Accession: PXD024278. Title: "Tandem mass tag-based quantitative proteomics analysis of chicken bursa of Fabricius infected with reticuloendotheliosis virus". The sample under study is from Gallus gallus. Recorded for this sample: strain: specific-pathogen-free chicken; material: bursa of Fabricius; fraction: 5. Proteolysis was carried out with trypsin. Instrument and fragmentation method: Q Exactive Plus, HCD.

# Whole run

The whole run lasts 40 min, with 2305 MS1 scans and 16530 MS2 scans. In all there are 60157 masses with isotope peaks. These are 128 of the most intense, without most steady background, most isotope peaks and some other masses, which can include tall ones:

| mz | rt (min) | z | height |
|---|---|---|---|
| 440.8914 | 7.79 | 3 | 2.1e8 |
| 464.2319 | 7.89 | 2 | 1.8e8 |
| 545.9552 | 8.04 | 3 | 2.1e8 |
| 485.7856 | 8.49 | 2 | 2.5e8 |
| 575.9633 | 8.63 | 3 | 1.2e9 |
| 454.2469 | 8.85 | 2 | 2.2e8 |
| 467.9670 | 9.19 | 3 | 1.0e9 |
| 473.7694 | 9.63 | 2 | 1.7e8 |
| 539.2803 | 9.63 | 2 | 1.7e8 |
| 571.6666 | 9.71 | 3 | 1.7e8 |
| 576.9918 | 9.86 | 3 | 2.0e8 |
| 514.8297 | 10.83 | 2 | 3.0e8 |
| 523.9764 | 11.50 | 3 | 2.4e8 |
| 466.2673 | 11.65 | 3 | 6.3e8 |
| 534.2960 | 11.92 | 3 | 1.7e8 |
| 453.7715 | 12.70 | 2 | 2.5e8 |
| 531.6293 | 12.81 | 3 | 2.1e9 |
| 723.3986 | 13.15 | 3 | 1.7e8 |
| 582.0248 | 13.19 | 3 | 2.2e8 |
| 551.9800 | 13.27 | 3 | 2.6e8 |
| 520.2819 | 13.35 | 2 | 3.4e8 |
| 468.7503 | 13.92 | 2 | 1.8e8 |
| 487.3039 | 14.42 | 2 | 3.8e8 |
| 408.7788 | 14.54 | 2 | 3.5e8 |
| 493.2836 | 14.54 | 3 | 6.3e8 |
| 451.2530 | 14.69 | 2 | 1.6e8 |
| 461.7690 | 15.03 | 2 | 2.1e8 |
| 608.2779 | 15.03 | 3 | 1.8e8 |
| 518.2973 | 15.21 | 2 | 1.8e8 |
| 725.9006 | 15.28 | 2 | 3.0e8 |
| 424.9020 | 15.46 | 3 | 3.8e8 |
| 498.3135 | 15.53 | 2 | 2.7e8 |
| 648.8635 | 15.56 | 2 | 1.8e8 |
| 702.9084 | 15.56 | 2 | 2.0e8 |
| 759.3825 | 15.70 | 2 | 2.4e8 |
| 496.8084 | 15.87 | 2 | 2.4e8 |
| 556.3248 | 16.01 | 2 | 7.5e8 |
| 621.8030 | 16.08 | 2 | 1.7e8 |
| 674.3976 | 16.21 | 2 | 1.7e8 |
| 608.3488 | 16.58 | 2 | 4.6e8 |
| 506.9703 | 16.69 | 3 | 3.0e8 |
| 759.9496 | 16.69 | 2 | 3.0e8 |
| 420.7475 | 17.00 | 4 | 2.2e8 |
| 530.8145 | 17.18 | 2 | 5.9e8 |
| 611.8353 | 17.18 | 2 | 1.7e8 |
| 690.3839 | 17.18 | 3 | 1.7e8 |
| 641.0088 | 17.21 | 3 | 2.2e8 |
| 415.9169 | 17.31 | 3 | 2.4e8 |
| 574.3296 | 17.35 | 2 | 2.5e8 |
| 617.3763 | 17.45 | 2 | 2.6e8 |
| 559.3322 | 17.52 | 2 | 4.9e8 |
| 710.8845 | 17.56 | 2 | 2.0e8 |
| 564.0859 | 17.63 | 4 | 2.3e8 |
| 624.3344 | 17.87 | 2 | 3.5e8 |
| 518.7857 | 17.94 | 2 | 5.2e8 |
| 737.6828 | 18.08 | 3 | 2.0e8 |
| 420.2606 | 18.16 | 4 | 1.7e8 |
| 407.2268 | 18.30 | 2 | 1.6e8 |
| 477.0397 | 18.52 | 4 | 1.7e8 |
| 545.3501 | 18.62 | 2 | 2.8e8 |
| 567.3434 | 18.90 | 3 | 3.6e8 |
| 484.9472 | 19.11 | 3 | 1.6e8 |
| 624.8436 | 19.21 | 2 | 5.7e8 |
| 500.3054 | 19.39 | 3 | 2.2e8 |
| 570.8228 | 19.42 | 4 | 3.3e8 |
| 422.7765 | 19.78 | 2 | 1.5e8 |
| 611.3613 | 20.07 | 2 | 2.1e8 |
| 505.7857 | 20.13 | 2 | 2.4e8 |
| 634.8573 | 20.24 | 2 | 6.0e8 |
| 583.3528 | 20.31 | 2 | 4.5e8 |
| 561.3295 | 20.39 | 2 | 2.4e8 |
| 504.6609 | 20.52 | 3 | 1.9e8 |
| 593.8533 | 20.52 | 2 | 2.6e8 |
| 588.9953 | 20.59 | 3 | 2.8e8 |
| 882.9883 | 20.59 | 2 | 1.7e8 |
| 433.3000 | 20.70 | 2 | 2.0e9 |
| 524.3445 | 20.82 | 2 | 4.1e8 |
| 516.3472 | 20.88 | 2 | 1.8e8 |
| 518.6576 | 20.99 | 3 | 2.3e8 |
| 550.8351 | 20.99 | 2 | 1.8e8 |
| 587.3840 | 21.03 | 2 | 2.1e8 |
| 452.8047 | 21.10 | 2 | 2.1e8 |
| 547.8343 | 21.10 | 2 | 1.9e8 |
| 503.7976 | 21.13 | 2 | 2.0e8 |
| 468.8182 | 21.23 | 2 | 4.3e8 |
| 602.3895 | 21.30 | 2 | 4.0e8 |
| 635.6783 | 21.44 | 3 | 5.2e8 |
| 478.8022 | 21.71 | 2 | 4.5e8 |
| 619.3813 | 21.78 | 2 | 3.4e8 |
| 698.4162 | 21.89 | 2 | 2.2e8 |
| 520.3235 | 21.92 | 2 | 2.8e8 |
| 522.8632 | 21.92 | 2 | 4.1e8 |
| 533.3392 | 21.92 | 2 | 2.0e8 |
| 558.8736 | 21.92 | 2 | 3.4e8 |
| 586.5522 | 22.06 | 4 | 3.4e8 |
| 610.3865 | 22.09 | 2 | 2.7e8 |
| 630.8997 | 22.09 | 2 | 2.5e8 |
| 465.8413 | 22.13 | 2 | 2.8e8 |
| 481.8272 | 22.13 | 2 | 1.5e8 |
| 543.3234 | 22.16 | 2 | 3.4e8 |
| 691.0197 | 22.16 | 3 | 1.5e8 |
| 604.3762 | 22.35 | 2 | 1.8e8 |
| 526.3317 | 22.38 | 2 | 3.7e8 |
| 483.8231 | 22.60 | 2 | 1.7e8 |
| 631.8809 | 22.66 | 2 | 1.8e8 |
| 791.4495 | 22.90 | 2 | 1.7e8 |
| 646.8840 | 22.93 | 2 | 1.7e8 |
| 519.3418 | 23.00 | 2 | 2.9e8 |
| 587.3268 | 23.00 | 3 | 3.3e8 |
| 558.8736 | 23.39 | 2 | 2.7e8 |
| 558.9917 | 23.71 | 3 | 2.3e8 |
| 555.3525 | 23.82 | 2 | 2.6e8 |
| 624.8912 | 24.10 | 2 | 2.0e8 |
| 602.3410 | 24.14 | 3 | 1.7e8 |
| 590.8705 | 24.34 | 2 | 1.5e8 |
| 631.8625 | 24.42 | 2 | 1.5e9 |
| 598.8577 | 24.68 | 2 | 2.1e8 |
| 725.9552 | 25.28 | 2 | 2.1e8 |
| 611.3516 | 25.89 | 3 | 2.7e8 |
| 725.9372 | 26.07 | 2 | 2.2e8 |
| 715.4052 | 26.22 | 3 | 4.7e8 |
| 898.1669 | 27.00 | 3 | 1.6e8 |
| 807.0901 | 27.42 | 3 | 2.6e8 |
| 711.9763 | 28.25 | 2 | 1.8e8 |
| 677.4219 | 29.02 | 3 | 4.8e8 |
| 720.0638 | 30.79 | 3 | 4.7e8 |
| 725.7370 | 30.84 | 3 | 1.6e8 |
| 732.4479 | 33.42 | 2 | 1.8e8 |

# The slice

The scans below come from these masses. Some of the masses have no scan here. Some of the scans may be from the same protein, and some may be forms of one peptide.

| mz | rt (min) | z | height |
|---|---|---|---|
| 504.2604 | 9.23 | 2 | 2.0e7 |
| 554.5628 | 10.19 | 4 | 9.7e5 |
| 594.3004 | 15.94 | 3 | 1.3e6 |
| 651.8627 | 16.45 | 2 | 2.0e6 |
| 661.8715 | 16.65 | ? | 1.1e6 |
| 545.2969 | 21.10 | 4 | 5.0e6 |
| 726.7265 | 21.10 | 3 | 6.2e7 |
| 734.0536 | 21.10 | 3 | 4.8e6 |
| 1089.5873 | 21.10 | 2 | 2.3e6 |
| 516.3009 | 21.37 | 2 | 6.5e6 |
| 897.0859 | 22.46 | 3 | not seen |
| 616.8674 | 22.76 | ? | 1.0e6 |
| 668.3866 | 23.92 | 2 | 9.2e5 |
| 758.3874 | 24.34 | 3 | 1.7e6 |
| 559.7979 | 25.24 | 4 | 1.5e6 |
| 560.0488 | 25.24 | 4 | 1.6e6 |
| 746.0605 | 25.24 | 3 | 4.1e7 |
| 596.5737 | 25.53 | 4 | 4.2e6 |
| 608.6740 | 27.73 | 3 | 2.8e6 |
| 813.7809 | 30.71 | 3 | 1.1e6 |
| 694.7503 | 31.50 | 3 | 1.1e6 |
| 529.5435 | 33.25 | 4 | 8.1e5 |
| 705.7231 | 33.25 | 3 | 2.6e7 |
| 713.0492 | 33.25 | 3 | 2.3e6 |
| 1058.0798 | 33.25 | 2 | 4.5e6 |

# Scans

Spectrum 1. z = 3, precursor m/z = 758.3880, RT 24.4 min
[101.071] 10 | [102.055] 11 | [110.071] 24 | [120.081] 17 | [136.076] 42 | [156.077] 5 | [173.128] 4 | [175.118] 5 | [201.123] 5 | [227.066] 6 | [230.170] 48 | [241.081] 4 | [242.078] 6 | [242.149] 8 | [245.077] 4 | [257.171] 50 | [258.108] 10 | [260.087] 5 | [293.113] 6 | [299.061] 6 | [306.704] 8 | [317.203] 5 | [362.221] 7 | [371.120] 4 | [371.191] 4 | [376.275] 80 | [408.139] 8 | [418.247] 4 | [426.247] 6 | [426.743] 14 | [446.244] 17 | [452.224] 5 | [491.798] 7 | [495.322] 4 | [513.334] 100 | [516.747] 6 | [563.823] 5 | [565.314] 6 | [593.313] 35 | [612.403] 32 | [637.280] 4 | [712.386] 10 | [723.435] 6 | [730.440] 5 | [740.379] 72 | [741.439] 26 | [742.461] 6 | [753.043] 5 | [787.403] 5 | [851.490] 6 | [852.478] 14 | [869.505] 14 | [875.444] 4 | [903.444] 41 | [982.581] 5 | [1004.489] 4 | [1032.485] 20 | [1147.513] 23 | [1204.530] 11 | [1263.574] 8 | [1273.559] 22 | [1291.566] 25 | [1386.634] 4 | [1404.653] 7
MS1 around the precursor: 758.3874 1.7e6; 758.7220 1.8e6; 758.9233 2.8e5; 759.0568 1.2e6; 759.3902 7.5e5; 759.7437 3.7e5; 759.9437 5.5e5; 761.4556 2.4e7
Proposed sequence: [+229.1629]-SEFFYEDGSLQEVHK[+229.1629] (confidence 99%)
Protein: BRCA1-A complex subunit Abraxas 1 (ABRAXAS1, Q5ZHS0)
Fragment annotation: y1 376.275, y2 513.334, y2 2+ 257.171, y3 612.403, y3 2+ 306.704, y4 741.439, y5 869.505, y6 982.581, y6 2+ 491.798, y8 2+ 563.823, b1 317.203, b2 446.244, b3 593.313, b4 740.379, b5 903.444, b6 1032.485, b7 1147.513, b8 1204.530, b9 1291.566, b10 1404.653, y2-H2O 495.322, y4-H2O 723.435, y4-H2O 2+ 362.221, y5-H2O 851.490, y5-NH3 852.478, y5-H2O 2+ 426.247, y5-NH3 2+ 426.743, b9-H2O 1273.559, b10-H2O 1386.634, a2 418.247, a3 565.314, a4 712.386, a5 875.444, a6 1004.489, a9 1263.574, int SL-CO 173.128, int SL 201.123, int ED-H2O 227.066, int DGS-H2O 242.078, int LQ 242.149, int ED 245.077, int QE 258.108, int DGS 260.087, int YE 293.113, int LQE 371.191, int YED 408.139, Q immonium 101.071, E immonium 102.055, H immonium 110.071, F immonium 120.081, Y immonium 136.076, whole tag 230.170

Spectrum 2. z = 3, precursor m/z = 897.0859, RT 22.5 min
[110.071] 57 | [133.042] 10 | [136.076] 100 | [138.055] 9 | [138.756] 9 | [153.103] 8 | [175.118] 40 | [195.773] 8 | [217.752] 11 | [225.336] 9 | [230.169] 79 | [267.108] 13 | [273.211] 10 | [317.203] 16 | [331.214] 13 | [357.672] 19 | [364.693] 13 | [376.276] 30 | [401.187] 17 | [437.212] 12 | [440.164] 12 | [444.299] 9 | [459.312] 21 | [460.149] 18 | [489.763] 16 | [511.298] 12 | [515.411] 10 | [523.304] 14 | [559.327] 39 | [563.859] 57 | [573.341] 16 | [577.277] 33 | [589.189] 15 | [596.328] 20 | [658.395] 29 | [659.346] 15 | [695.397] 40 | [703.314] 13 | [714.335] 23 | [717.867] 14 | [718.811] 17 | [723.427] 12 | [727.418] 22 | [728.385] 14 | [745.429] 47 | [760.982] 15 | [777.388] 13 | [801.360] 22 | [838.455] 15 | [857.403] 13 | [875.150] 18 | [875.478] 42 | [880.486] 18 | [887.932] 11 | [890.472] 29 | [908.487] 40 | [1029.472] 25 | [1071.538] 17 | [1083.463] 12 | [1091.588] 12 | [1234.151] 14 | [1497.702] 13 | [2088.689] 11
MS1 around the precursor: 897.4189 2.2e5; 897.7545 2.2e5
Proposed sequence: [+229.1629]-SLEVSYYSN[+0.9840]GGNSADLSHGVMDR isolated at M+1 (confidence 75%) or [+229.1629]-SLEVSYYSNGGN[+0.9840]SADLSHGVMDR isolated at M+1 (confidence 10%)
Protein: Xanthine dehydrogenase/oxidase (XDH, P47990)
Fragment annotation (top candidate): y1 175.118, y5 577.277, y6 714.335, y6 2+ 357.672, y7 801.360, y7 2+ 401.187, y9 1029.472, b1 317.203, b3 559.327, b4 658.395, b5 745.429, b6 908.487, b7 1071.538, b5-H2O 727.418, b6-H2O 890.472, H immonium 110.071, Y immonium 136.076, whole tag 230.169

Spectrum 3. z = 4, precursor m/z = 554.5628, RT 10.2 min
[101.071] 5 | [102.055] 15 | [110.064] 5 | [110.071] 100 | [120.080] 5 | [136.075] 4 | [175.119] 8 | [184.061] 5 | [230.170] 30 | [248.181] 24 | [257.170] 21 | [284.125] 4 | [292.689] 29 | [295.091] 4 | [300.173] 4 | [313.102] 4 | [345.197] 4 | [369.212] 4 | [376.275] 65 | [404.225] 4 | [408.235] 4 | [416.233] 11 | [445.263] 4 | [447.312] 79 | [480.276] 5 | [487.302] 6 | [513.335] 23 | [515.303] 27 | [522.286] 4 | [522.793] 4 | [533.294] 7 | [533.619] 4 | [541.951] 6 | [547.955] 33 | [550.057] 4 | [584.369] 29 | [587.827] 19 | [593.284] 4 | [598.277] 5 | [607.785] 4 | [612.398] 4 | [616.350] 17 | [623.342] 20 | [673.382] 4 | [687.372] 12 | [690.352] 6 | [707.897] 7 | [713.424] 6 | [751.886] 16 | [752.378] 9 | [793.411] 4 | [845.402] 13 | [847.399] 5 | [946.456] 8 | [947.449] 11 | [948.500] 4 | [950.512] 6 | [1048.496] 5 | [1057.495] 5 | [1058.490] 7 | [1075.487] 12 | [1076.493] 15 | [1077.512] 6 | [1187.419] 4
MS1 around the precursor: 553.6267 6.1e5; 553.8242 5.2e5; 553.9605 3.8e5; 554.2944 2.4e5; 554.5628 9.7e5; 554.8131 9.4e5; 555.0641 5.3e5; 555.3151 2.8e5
Proposed sequence: [+229.1629]-K[+229.1629]NEESQAQETVHK[+229.1629] (confidence 95%)
Protein: Ubiquitin specific peptidase 38 (USP38, A0A1D5P874)
Fragment annotation: y1 376.275, y2 513.335, y2 2+ 257.170, y3 612.398, b4 2+ 480.276, b6 2+ 587.827, b7 2+ 623.342, b8 2+ 687.372, b9 2+ 751.886, b10-H2O 2+ 793.411, precursor-H2O 4+ 550.057, Q immonium 101.071, E immonium 102.055, H immonium 110.071, whole tag 230.170

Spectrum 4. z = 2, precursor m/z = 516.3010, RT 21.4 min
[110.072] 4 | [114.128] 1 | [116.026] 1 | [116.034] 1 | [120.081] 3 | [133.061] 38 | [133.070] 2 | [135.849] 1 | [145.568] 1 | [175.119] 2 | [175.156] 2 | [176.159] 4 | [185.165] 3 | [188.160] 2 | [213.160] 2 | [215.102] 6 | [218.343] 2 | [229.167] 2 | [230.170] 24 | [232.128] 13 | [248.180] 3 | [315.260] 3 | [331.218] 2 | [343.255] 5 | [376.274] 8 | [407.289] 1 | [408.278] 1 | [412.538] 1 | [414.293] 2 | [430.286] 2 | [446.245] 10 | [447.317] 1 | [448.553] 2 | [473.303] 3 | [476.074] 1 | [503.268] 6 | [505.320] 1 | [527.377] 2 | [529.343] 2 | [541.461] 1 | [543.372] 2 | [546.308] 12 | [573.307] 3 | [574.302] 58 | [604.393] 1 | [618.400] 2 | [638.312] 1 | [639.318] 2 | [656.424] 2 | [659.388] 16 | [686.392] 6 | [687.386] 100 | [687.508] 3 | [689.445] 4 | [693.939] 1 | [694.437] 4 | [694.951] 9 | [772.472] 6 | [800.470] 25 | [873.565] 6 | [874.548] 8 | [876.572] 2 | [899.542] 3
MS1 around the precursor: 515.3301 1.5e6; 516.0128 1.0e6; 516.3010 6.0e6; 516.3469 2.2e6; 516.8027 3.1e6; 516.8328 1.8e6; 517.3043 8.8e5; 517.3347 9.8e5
Proposed sequence: [+229.1629]-TDGALIVN (confidence 99%)
Protein: Serpin H1 (SERPINH1, P13731)
Fragment annotation: y1 133.061, y2 232.128, b1 331.218, b2 446.245, b3 503.268, b4 574.302, b5 687.386, b6 800.470, b7 899.542, y1-NH3 116.034, y2-NH3 215.102, a4 546.308, a5 659.388, a6 772.472, int IV-CO 185.165, int IV 213.160, whole tag 230.170

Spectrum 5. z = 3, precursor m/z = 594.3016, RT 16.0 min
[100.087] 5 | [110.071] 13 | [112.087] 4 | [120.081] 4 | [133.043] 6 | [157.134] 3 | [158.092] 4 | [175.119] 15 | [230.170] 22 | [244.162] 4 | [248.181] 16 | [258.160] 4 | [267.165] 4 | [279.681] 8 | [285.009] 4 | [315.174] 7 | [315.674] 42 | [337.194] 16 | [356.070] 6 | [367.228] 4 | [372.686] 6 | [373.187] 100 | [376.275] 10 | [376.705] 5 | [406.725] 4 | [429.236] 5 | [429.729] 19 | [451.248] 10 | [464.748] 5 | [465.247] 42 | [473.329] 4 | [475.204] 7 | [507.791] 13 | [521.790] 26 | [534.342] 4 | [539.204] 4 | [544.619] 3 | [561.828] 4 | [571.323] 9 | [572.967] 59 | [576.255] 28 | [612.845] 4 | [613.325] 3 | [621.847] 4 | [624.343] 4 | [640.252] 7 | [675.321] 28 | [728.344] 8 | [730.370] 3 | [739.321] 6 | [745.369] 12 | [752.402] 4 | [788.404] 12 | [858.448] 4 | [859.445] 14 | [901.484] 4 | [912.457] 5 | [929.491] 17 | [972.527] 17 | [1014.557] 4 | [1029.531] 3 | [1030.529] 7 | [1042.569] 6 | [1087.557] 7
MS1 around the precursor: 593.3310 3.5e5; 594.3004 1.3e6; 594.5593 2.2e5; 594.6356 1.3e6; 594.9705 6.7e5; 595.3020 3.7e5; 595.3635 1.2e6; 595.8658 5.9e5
Proposed sequence: [+229.1629]-REDDIAIVTC[+57.0215]GM[+15.9949]R (confidence 99%)
Protein: Xanthine dehydrogenase/oxidase (XDH, P47990)
Fragment annotation: y1 175.119, y4 539.204, y5 640.252, y6 739.321, b2 2+ 258.160, b3 2+ 315.674, b4 745.369, b4 2+ 373.187, b5 858.448, b5 2+ 429.729, b6 929.491, b6 2+ 465.247, b7 1042.569, b7 2+ 521.790, b8 2+ 571.323, b9 2+ 621.847, b11 2+ 730.370, y1-NH3 158.092, y4-CH4SO 475.204, y5-CH4SO 576.255, y6-CH4SO 675.321, y7-CH4SO 788.404, y8-CH4SO 859.445, y9-CH4SO 972.527, y10-CH4SO 1087.557, b4-NH3 728.344, b6-NH3 912.457, b9-H2O 2+ 612.845, precursor-CH4SO 3+ 572.967, R-NH3 immonium 112.087, C(cam) immonium 133.043, whole tag 230.170

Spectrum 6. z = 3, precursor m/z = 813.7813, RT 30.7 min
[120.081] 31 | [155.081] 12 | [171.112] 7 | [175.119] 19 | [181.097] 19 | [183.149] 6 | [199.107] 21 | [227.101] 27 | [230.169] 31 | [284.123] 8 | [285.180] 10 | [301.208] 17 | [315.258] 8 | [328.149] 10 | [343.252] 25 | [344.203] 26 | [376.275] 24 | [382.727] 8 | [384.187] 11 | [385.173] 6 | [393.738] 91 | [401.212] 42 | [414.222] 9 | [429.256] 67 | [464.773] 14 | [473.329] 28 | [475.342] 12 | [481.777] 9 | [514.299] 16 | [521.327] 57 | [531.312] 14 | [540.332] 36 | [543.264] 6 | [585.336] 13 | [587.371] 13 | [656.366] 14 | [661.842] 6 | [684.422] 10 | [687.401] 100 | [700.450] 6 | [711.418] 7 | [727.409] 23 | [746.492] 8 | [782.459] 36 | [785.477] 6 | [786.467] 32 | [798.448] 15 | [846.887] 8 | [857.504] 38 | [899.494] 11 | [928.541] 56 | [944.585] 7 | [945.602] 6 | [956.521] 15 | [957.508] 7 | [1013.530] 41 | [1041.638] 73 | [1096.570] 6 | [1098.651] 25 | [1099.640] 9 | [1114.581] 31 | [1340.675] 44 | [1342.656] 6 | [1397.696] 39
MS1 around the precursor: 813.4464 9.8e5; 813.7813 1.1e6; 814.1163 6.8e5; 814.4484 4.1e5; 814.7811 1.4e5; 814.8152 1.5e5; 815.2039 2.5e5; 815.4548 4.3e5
Proposed sequence: [+229.1629]-APAAFVAALGPETGGTAAAALPER isolated at M+1 (confidence 99%)
Protein: Tubulin-specific chaperone C (TBCC, A0A8V0Z6M9)
Fragment annotation: y1 175.119, y3 401.212, y4 514.299, y5 585.336, y6 656.366, y7 727.409, y8 798.448, y9 899.494, y10 956.521, y11 1013.530, y12 1114.581, y14 1340.675, y15 1397.696, b1 301.208, b4 540.332, b5 687.401, b6 786.467, b7 857.504, b8 928.541, b9 1041.638, b10 1098.651, y3-NH3 384.187, y12-H2O 1096.570, y14-H2O 2+ 661.842, int GP 155.081, int VA 171.112, int PE-CO 199.107, int PE 227.101, int GPE 284.123, int PET 328.149, int GPET 385.173, F immonium 120.081, whole tag 230.169

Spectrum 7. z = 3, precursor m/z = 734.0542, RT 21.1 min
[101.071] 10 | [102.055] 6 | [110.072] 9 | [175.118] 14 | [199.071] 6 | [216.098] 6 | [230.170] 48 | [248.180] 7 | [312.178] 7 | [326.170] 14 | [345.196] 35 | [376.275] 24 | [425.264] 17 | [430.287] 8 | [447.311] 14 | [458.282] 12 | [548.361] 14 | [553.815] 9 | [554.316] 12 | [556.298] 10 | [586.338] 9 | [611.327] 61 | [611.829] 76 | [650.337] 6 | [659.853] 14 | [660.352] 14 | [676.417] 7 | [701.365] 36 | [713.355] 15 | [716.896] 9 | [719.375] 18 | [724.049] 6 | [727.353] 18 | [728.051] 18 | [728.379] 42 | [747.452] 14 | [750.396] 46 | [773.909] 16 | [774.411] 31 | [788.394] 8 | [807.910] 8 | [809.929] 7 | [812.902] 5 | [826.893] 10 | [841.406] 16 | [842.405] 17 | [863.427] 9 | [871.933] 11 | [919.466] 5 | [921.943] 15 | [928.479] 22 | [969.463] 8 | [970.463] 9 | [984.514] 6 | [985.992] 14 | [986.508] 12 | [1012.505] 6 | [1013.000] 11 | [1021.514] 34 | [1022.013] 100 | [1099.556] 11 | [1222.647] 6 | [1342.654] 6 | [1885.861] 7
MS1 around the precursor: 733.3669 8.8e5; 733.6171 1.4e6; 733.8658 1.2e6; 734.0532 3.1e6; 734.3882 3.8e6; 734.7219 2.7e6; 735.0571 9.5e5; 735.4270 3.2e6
Proposed sequence: [+229.1629]-DIQDSLTVSNEAQTAK[+229.1629] plus a sodium ion in place of a proton (+21.982 Da), site not determined (confidence 90%)
Protein: F-actin-capping protein subunit alpha-2 (CAPZA2, P28497)
Fragment annotation: y1 376.275, y2 447.311, y3 548.361, y4 676.417, y5 747.452, y8 1099.556, y10 2+ 650.337, y12 2+ 750.396, y13 2+ 807.910, y14 2+ 871.933, y15 2+ 928.479, b1 345.196, b2 458.282, b3 586.338, b4 701.365, b5 788.394, y14-NH3 2+ 863.427, y15-H2O 2+ 919.466, b7-H2O 984.514, a2 430.287, precursor-H2O 3+ 728.051, precursor-NH3 3+ 728.379, Q immonium 101.071, whole tag 230.170

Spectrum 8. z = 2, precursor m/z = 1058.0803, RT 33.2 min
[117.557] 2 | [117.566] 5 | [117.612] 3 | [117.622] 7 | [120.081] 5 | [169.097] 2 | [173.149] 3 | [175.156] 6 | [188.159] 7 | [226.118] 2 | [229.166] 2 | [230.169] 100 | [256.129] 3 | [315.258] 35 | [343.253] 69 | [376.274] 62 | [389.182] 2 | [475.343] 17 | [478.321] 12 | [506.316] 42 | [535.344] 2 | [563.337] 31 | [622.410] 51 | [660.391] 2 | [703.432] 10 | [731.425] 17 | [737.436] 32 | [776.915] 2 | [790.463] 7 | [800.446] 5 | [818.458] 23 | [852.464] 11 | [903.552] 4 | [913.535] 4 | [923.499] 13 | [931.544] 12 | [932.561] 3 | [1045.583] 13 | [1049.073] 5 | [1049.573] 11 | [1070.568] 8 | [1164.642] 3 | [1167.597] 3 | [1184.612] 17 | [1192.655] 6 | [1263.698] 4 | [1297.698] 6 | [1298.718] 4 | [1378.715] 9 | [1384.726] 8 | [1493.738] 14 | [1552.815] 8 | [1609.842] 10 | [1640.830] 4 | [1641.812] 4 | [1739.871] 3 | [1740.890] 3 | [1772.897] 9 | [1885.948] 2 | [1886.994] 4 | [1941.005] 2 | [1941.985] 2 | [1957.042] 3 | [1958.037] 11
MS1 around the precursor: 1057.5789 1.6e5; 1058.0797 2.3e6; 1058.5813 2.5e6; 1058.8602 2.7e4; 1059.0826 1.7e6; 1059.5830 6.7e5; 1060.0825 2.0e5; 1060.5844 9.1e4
Proposed sequence: [+229.1629]-LYGPASINFADDFVK[+229.1629] (confidence 99%)
Protein: Serpin H1 (SERPINH1, P13731)
Fragment annotation: y1 376.274, y2 475.343, y3 622.410, y4 737.436, y5 852.464, y6 923.499, y7 1070.568, y8 1184.612, y9 1297.698, y10 1384.726, y12 1552.815, y12 2+ 776.915, y13 1609.842, y14 1772.897, b1 343.253, b2 506.316, b3 563.337, b4 660.391, b5 731.425, b6 818.458, b7 931.544, b8 1045.583, b9 1192.655, b10 1263.698, b11 1378.715, b12 1493.738, b14 1739.871, b6-H2O 800.446, b7-H2O 913.535, a1 315.258, a2 478.321, a3 535.344, a5 703.432, a6 790.463, a7 903.552, precursor-H2O 2+ 1049.073, int PA 169.097, int GPA 226.118, int PAS 256.129, int YGPA 389.182, F immonium 120.081, whole tag 230.169, precursor-H2O 2+ 13C 1049.573

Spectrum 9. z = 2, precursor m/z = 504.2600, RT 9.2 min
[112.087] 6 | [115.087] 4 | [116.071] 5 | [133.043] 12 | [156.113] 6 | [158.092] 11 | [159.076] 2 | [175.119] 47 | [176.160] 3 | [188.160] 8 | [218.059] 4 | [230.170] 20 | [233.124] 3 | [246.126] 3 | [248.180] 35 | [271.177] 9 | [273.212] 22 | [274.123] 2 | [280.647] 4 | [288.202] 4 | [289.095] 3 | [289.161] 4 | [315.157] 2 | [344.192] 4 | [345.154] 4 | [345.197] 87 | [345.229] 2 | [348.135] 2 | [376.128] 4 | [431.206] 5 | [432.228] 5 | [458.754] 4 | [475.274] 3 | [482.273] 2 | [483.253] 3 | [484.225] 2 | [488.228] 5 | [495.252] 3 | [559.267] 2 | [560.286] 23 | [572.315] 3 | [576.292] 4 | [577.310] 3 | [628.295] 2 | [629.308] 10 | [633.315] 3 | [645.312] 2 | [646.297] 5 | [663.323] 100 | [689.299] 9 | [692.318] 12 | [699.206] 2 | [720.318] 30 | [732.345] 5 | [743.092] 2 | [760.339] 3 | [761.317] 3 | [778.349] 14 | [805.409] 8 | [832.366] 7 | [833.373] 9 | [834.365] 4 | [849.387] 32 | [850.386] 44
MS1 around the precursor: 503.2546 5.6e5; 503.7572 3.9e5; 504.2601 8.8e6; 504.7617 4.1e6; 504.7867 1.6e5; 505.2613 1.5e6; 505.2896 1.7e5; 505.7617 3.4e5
Proposed sequence: [+229.1629]-DSQAAMR (confidence 40%)
Protein: Maestro/Maestro-like HEAT-repeats domain-containing protein (HEATR8L5, A0A8V0YCV4), if the peptide is right
Fragment annotation: y1 175.119, y5 576.292, y6 663.323, b1 345.197, b2 432.228, b3 560.286, y1-NH3 158.092, y4-NH3 431.206, y5-NH3 559.267, y6-H2O 645.312, y6-NH3 646.297, precursor-H2O 2+ 495.252, int AAM 274.123, R-NH3 immonium 112.087, whole tag 230.170

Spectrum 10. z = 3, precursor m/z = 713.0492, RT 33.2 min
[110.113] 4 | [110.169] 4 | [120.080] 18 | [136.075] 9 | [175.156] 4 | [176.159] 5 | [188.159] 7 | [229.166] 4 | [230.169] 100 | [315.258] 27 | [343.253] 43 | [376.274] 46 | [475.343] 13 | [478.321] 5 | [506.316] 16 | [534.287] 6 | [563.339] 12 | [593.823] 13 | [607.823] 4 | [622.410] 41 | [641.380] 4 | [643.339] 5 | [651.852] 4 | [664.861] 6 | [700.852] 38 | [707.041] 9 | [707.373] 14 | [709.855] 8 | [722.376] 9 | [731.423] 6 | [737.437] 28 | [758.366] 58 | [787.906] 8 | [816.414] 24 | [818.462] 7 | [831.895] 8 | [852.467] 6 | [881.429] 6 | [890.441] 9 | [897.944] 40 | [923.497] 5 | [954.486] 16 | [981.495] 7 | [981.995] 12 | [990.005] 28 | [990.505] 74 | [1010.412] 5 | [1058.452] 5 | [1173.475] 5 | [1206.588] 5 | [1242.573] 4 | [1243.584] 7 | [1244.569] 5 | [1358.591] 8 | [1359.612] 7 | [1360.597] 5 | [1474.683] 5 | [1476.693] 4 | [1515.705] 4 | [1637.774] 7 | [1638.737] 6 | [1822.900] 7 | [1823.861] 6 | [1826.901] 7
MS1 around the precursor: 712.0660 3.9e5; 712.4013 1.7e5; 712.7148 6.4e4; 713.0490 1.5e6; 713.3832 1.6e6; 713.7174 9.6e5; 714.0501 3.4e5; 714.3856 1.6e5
Proposed sequence: not identified

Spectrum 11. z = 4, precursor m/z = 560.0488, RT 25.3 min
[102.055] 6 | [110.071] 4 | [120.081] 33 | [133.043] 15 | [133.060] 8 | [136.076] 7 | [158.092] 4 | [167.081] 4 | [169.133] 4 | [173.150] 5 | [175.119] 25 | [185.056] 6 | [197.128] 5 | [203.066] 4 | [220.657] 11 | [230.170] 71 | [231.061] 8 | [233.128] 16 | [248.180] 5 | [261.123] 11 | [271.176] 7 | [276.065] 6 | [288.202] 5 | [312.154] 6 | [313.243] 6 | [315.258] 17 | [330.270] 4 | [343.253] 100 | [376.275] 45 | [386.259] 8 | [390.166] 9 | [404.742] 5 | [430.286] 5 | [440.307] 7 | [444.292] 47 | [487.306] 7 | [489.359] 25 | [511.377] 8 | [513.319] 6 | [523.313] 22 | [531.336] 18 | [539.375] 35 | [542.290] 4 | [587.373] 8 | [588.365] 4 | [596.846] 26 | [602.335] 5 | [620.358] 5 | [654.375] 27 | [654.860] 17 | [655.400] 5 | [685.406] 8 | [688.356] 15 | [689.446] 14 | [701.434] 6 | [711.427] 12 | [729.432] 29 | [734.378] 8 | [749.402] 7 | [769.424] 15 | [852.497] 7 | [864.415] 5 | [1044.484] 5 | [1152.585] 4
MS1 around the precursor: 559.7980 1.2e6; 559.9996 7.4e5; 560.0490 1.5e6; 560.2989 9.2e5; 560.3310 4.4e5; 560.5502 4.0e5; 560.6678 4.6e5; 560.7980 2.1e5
Proposed sequence: [+229.1629]-LPVDDC[+57.0215]DFK[+229.1629]EN[+0.9840]GVIR isolated at M+1 (confidence 90%)
Protein: Cathelicidin-2 (CATHL2, Q2IAL7)
Fragment annotation: y1 175.119, y2 288.202, y4 444.292, y6 688.356, y7 2+ 523.313, y8 2+ 596.846, y10 2+ 734.378, b1 343.253, b2 440.307, b3 539.375, b5 769.424, b7 1044.484, y1-NH3 158.092, y2-NH3 271.176, y5-NH3 542.290, a1 315.258, a3 511.377, int PV-CO 169.133, int PV 197.128, int DD-CO 203.066, int DD 231.061, int DC[+57.0215] 276.065, int PVD 312.154, int K[+229.1629]E 487.306, int K[+229.1629]EN[+0.9840] 602.335, int DFK[+229.1629] 620.358, int DFK[+229.1629]E 749.402, E immonium 102.055, F immonium 120.081, C(cam) immonium 133.043, whole tag 230.170

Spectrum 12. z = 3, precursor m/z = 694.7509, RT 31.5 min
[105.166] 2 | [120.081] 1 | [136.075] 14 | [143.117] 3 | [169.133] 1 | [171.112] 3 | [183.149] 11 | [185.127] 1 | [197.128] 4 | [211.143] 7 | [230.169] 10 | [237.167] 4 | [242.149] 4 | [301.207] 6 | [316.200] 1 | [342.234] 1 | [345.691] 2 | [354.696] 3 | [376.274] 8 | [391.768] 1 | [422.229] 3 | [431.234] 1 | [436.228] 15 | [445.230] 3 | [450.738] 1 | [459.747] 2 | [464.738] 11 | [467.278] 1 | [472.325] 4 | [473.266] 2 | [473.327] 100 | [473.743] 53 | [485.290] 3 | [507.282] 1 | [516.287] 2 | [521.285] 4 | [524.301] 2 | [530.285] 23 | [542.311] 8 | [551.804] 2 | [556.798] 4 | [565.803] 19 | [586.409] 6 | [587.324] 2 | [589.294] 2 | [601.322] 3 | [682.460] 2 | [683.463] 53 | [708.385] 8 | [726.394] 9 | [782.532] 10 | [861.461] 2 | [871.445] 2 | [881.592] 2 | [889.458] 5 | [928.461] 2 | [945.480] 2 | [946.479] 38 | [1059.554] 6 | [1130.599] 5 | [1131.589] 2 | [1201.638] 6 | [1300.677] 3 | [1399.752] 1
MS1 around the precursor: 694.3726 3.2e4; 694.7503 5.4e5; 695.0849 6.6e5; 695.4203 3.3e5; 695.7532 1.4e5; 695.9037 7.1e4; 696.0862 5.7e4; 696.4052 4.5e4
Proposed sequence: [+229.1629]-APSGPSYGLAAVVPLPK[+229.1629] (confidence 99%)
Protein: Synaptopodin (SYNPO, A0A8V0YQQ2)
Fragment annotation: y1 376.274, y2 473.327, y2 2+ 237.167, y3 586.409, y4 683.463, y4 2+ 342.234, y5 782.532, y5 2+ 391.768, y6 881.592, b1 301.207, b3 485.290, b4 542.311, b6 726.394, b7 889.458, b8 946.479, b9 1059.554, b10 1130.599, b11 1201.638, b3-H2O 467.278, b4-H2O 524.301, b6-H2O 708.385, b7-H2O 871.445, b8-H2O 928.461, a7 861.461, int GL-CO 143.117, int VP-CO 169.133, int GL 171.112, int PL-CO 183.149, int LA 185.127, int VP 197.128, int PL 211.143, int GLA 242.149, int PSYGLA 589.294, Y immonium 136.075, whole tag 230.169

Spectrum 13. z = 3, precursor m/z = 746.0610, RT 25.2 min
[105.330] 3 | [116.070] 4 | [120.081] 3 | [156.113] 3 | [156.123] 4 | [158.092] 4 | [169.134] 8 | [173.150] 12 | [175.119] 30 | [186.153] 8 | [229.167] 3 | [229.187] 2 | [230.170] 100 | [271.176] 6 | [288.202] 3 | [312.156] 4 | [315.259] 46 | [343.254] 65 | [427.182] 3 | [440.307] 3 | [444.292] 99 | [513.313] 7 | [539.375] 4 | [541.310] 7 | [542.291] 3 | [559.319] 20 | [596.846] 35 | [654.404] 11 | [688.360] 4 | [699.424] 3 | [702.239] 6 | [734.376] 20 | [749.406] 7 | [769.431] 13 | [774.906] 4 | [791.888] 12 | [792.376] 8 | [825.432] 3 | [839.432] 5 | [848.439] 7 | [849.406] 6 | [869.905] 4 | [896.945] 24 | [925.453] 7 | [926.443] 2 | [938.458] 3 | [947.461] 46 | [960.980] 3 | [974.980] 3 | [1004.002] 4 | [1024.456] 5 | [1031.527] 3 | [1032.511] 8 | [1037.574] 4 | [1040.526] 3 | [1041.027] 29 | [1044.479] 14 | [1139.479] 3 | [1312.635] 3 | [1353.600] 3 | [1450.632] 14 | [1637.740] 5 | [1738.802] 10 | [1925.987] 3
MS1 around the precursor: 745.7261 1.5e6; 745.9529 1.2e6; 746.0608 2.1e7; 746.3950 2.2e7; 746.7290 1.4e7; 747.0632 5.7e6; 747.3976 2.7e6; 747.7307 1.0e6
Proposed sequence: [+229.1629]-LPVDDC[+57.0215]DFK[+229.1629]EN[+0.9840]GVIR (confidence 99%)
Protein: Cathelicidin-2 (CATHL2, Q2IAL7)
Fragment annotation: y1 175.119, y2 288.202, y4 444.292, y5 559.319, y6 688.360, y8 2+ 596.846, y10 2+ 734.376, y11 2+ 791.888, y12 2+ 849.406, y14 2+ 947.461, b1 343.254, b2 440.307, b3 539.375, b4 654.404, b5 769.431, b7 1044.479, b9 2+ 774.906, b10 2+ 839.432, b11 2+ 896.945, b12 2+ 925.453, b13 2+ 974.980, b14 2+ 1031.527, y1-NH3 158.092, y2-NH3 271.176, y5-NH3 542.291, y14-H2O 2+ 938.458, a1 315.259, int PVD 312.156, int PVDD 427.182, int PVDDC[+57.0215]D 702.239, int DFK[+229.1629]E 749.406, F immonium 120.081, whole tag 230.170

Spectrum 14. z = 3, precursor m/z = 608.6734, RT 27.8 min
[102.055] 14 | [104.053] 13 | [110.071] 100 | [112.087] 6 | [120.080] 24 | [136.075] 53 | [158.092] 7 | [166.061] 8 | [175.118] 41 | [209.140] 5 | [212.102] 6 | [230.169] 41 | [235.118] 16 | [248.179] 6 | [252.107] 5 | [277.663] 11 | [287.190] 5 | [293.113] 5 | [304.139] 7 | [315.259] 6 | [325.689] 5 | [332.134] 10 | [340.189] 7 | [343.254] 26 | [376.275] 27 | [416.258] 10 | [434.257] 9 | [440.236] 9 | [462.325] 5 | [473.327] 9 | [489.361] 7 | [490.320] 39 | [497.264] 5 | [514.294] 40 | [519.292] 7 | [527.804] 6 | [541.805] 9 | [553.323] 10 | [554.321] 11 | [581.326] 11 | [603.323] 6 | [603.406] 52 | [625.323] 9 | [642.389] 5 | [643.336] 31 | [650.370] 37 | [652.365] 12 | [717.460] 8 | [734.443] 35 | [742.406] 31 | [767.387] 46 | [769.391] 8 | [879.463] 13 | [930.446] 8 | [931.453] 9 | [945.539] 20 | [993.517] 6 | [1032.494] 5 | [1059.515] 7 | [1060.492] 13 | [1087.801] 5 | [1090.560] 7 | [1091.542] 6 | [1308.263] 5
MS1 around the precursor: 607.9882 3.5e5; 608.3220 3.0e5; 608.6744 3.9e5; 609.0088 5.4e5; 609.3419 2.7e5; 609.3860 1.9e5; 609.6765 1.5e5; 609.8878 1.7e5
Proposed sequence: [+229.1629]-IFIMPNHVEPLER (confidence 99%)
Protein: Serpin H1 (SERPINH1, P13731)
Fragment annotation: y1 175.118, y4 514.294, y5 643.336, y6 742.406, y7 879.463, y7 2+ 440.236, y8 993.517, y8 2+ 497.264, y9 1090.560, b1 343.254, b2 490.320, b3 603.406, b4 734.443, b6 945.539, b7 2+ 541.805, y1-NH3 158.092, y5-H2O 625.323, a1 315.259, a2 462.325, int PN 212.102, int NH 252.107, E immonium 102.055, M immonium 104.053, H immonium 110.071, R-NH3 immonium 112.087, F immonium 120.080, whole tag 230.169

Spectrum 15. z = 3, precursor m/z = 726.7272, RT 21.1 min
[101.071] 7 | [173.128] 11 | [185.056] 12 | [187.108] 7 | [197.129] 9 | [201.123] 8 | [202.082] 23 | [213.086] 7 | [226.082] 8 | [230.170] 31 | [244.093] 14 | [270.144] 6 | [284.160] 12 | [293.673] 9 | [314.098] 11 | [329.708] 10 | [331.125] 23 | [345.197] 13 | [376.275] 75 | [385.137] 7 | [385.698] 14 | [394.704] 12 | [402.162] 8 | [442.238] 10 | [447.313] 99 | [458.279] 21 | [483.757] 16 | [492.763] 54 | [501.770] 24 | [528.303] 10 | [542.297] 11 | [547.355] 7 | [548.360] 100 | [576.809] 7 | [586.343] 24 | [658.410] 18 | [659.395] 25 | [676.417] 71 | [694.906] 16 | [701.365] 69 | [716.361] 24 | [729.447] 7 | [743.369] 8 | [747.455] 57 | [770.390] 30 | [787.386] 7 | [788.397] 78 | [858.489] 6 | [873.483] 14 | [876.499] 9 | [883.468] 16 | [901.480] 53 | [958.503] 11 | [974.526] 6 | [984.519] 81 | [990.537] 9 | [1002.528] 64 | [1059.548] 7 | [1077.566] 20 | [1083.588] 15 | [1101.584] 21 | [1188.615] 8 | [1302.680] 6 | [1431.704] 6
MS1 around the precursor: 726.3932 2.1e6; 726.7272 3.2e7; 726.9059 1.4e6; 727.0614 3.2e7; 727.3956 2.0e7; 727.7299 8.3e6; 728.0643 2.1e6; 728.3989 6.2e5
Compared with scan 7, this peptide measures about 21.98 Da lighter. Shared peaks include that scan's b3, b4, b5, y1, y2, y3, y4 and y5. Moved by the same mass: that scan's y8 to 1077.566.
Proposed sequence: [+229.1629]-DIQDSLTVSNEAQTAK[+229.1629] (confidence 99%)
Protein: F-actin-capping protein subunit alpha-2 (CAPZA2, P28497)
Fragment annotation: y1 376.275, y2 447.313, y3 548.360, y4 676.417, y5 747.455, y6 876.499, y7 990.537, y8 1077.566, b1 345.197, b2 458.279, b3 586.343, b4 701.365, b5 788.397, b6 901.480, b7 1002.528, b8 1101.584, b9 1188.615, b10 1302.680, b11 1431.704, y4-H2O 658.410, y4-NH3 659.395, y4-H2O 2+ 329.708, y5-H2O 729.447, y6-H2O 858.489, y8-H2O 1059.548, b5-H2O 770.390, b6-H2O 883.468, b7-H2O 984.519, b8-H2O 1083.588, a6 873.483, int SL-CO 173.128, int VS 187.108, int SL 201.123, int SN 202.082, int QD 244.093, int QDS 331.125, int SNEA 402.162, Q immonium 101.071, whole tag 230.170

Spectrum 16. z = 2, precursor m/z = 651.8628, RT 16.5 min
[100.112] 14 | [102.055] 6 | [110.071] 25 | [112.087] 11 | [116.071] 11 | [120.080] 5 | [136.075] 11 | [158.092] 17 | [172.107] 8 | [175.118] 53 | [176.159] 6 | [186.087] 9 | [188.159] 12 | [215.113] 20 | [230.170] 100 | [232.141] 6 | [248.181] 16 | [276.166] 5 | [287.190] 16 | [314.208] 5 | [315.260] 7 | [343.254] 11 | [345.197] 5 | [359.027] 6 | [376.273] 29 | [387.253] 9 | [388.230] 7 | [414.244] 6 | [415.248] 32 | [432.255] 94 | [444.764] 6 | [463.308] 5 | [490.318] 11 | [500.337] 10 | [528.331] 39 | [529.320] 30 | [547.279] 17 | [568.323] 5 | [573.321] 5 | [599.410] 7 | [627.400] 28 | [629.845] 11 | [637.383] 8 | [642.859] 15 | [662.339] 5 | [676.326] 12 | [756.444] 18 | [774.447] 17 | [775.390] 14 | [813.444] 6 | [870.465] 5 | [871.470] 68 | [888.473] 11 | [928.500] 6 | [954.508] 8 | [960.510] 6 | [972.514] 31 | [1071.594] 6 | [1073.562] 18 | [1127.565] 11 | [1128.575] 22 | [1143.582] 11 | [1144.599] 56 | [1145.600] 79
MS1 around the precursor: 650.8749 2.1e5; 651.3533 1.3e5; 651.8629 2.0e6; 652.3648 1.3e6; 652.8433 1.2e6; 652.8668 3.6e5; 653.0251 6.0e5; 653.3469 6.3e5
Proposed sequence: [+229.1629]-GQLVEDTVGR (confidence 99%)
Protein: Xanthine dehydrogenase/oxidase (XDH, P47990)
Fragment annotation: y1 175.118, y2 232.141, y4 432.255, y5 547.279, y6 676.326, y7 775.390, y8 888.473, b1 287.190, b2 415.248, b3 528.331, b4 627.400, b5 756.444, b6 871.470, b7 972.514, b8 1071.594, y1-NH3 158.092, y2-NH3 215.113, y4-H2O 414.244, y8-H2O 870.465, b7-H2O 954.508, a2 387.253, a3 500.337, a4 599.410, precursor-H2O 2+ 642.859, E immonium 102.055, R-NH3 immonium 112.087, whole tag 230.170

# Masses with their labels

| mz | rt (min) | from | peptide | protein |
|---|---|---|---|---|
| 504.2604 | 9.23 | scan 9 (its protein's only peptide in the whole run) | [+229.1629]-DSQAAMR (only a guess) | HEATR8L5, if the peptide is right (rests on one peptide) |
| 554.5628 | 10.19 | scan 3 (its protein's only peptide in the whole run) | [+229.1629]-K[+229.1629]NEESQAQETVHK[+229.1629] | USP38 (rests on one peptide) |
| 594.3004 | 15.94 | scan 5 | [+229.1629]-REDDIAIVTC[+57.0215]GM[+15.9949]R | XDH |
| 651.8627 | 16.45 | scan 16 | [+229.1629]-GQLVEDTVGR | XDH |
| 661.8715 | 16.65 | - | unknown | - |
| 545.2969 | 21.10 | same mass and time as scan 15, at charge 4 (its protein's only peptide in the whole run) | [+229.1629]-DIQDSLTVSNEAQTAK[+229.1629] | CAPZA2 (rests on one peptide) |
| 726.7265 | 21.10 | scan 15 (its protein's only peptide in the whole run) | [+229.1629]-DIQDSLTVSNEAQTAK[+229.1629] | CAPZA2 (rests on one peptide) |
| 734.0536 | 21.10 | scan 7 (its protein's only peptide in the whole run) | [+229.1629]-DIQDSLTVSNEAQTAK[+229.1629], carrying a sodium ion in place of a proton (+21.982 Da) at an undetermined site | CAPZA2 (rests on one peptide) |
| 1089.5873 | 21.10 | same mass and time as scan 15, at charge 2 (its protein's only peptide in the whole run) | [+229.1629]-DIQDSLTVSNEAQTAK[+229.1629] | CAPZA2 (rests on one peptide) |
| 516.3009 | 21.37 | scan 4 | [+229.1629]-TDGALIVN | SERPINH1 |
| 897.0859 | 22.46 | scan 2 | [+229.1629]-SLEVSYYSN[+0.9840]GGNSADLSHGVMDR isolated at M+1 (uncertain) | XDH |
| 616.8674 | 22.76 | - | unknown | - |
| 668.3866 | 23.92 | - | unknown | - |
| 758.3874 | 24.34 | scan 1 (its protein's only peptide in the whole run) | [+229.1629]-SEFFYEDGSLQEVHK[+229.1629] | ABRAXAS1 (rests on one peptide) |
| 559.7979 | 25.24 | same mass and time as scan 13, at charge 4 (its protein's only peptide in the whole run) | [+229.1629]-LPVDDC[+57.0215]DFK[+229.1629]EN[+0.9840]GVIR | CATHL2 (rests on one peptide) |
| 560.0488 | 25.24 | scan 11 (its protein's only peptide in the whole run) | [+229.1629]-LPVDDC[+57.0215]DFK[+229.1629]EN[+0.9840]GVIR isolated at M+1 | CATHL2 (rests on one peptide) |
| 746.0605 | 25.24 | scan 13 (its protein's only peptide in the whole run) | [+229.1629]-LPVDDC[+57.0215]DFK[+229.1629]EN[+0.9840]GVIR | CATHL2 (rests on one peptide) |
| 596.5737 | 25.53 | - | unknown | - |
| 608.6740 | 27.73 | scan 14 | [+229.1629]-IFIMPNHVEPLER | SERPINH1 |
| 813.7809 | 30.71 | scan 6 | [+229.1629]-APAAFVAALGPETGGTAAAALPER isolated at M+1 | TBCC |
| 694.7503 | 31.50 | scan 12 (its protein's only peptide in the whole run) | [+229.1629]-APSGPSYGLAAVVPLPK[+229.1629] | SYNPO (rests on one peptide) |
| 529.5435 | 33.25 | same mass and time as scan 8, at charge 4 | [+229.1629]-LYGPASINFADDFVK[+229.1629] | SERPINH1 |
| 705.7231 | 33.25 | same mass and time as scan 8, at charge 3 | [+229.1629]-LYGPASINFADDFVK[+229.1629] | SERPINH1 |
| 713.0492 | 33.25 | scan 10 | unknown | - |
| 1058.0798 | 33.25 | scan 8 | [+229.1629]-LYGPASINFADDFVK[+229.1629] | SERPINH1 |

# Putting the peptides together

- Scans 2, 5 and 16: 3 peptides of Xanthine dehydrogenase/oxidase (XDH, P47990). These scans cover residues 453-465, 595-604 and 887-909 of its 1358 residues.
- Scans 4, 8 and 14: 3 peptides of Serpin H1 (SERPINH1, P13731). These scans cover residues 121-135, 182-189 and 255-267 of its 405 residues.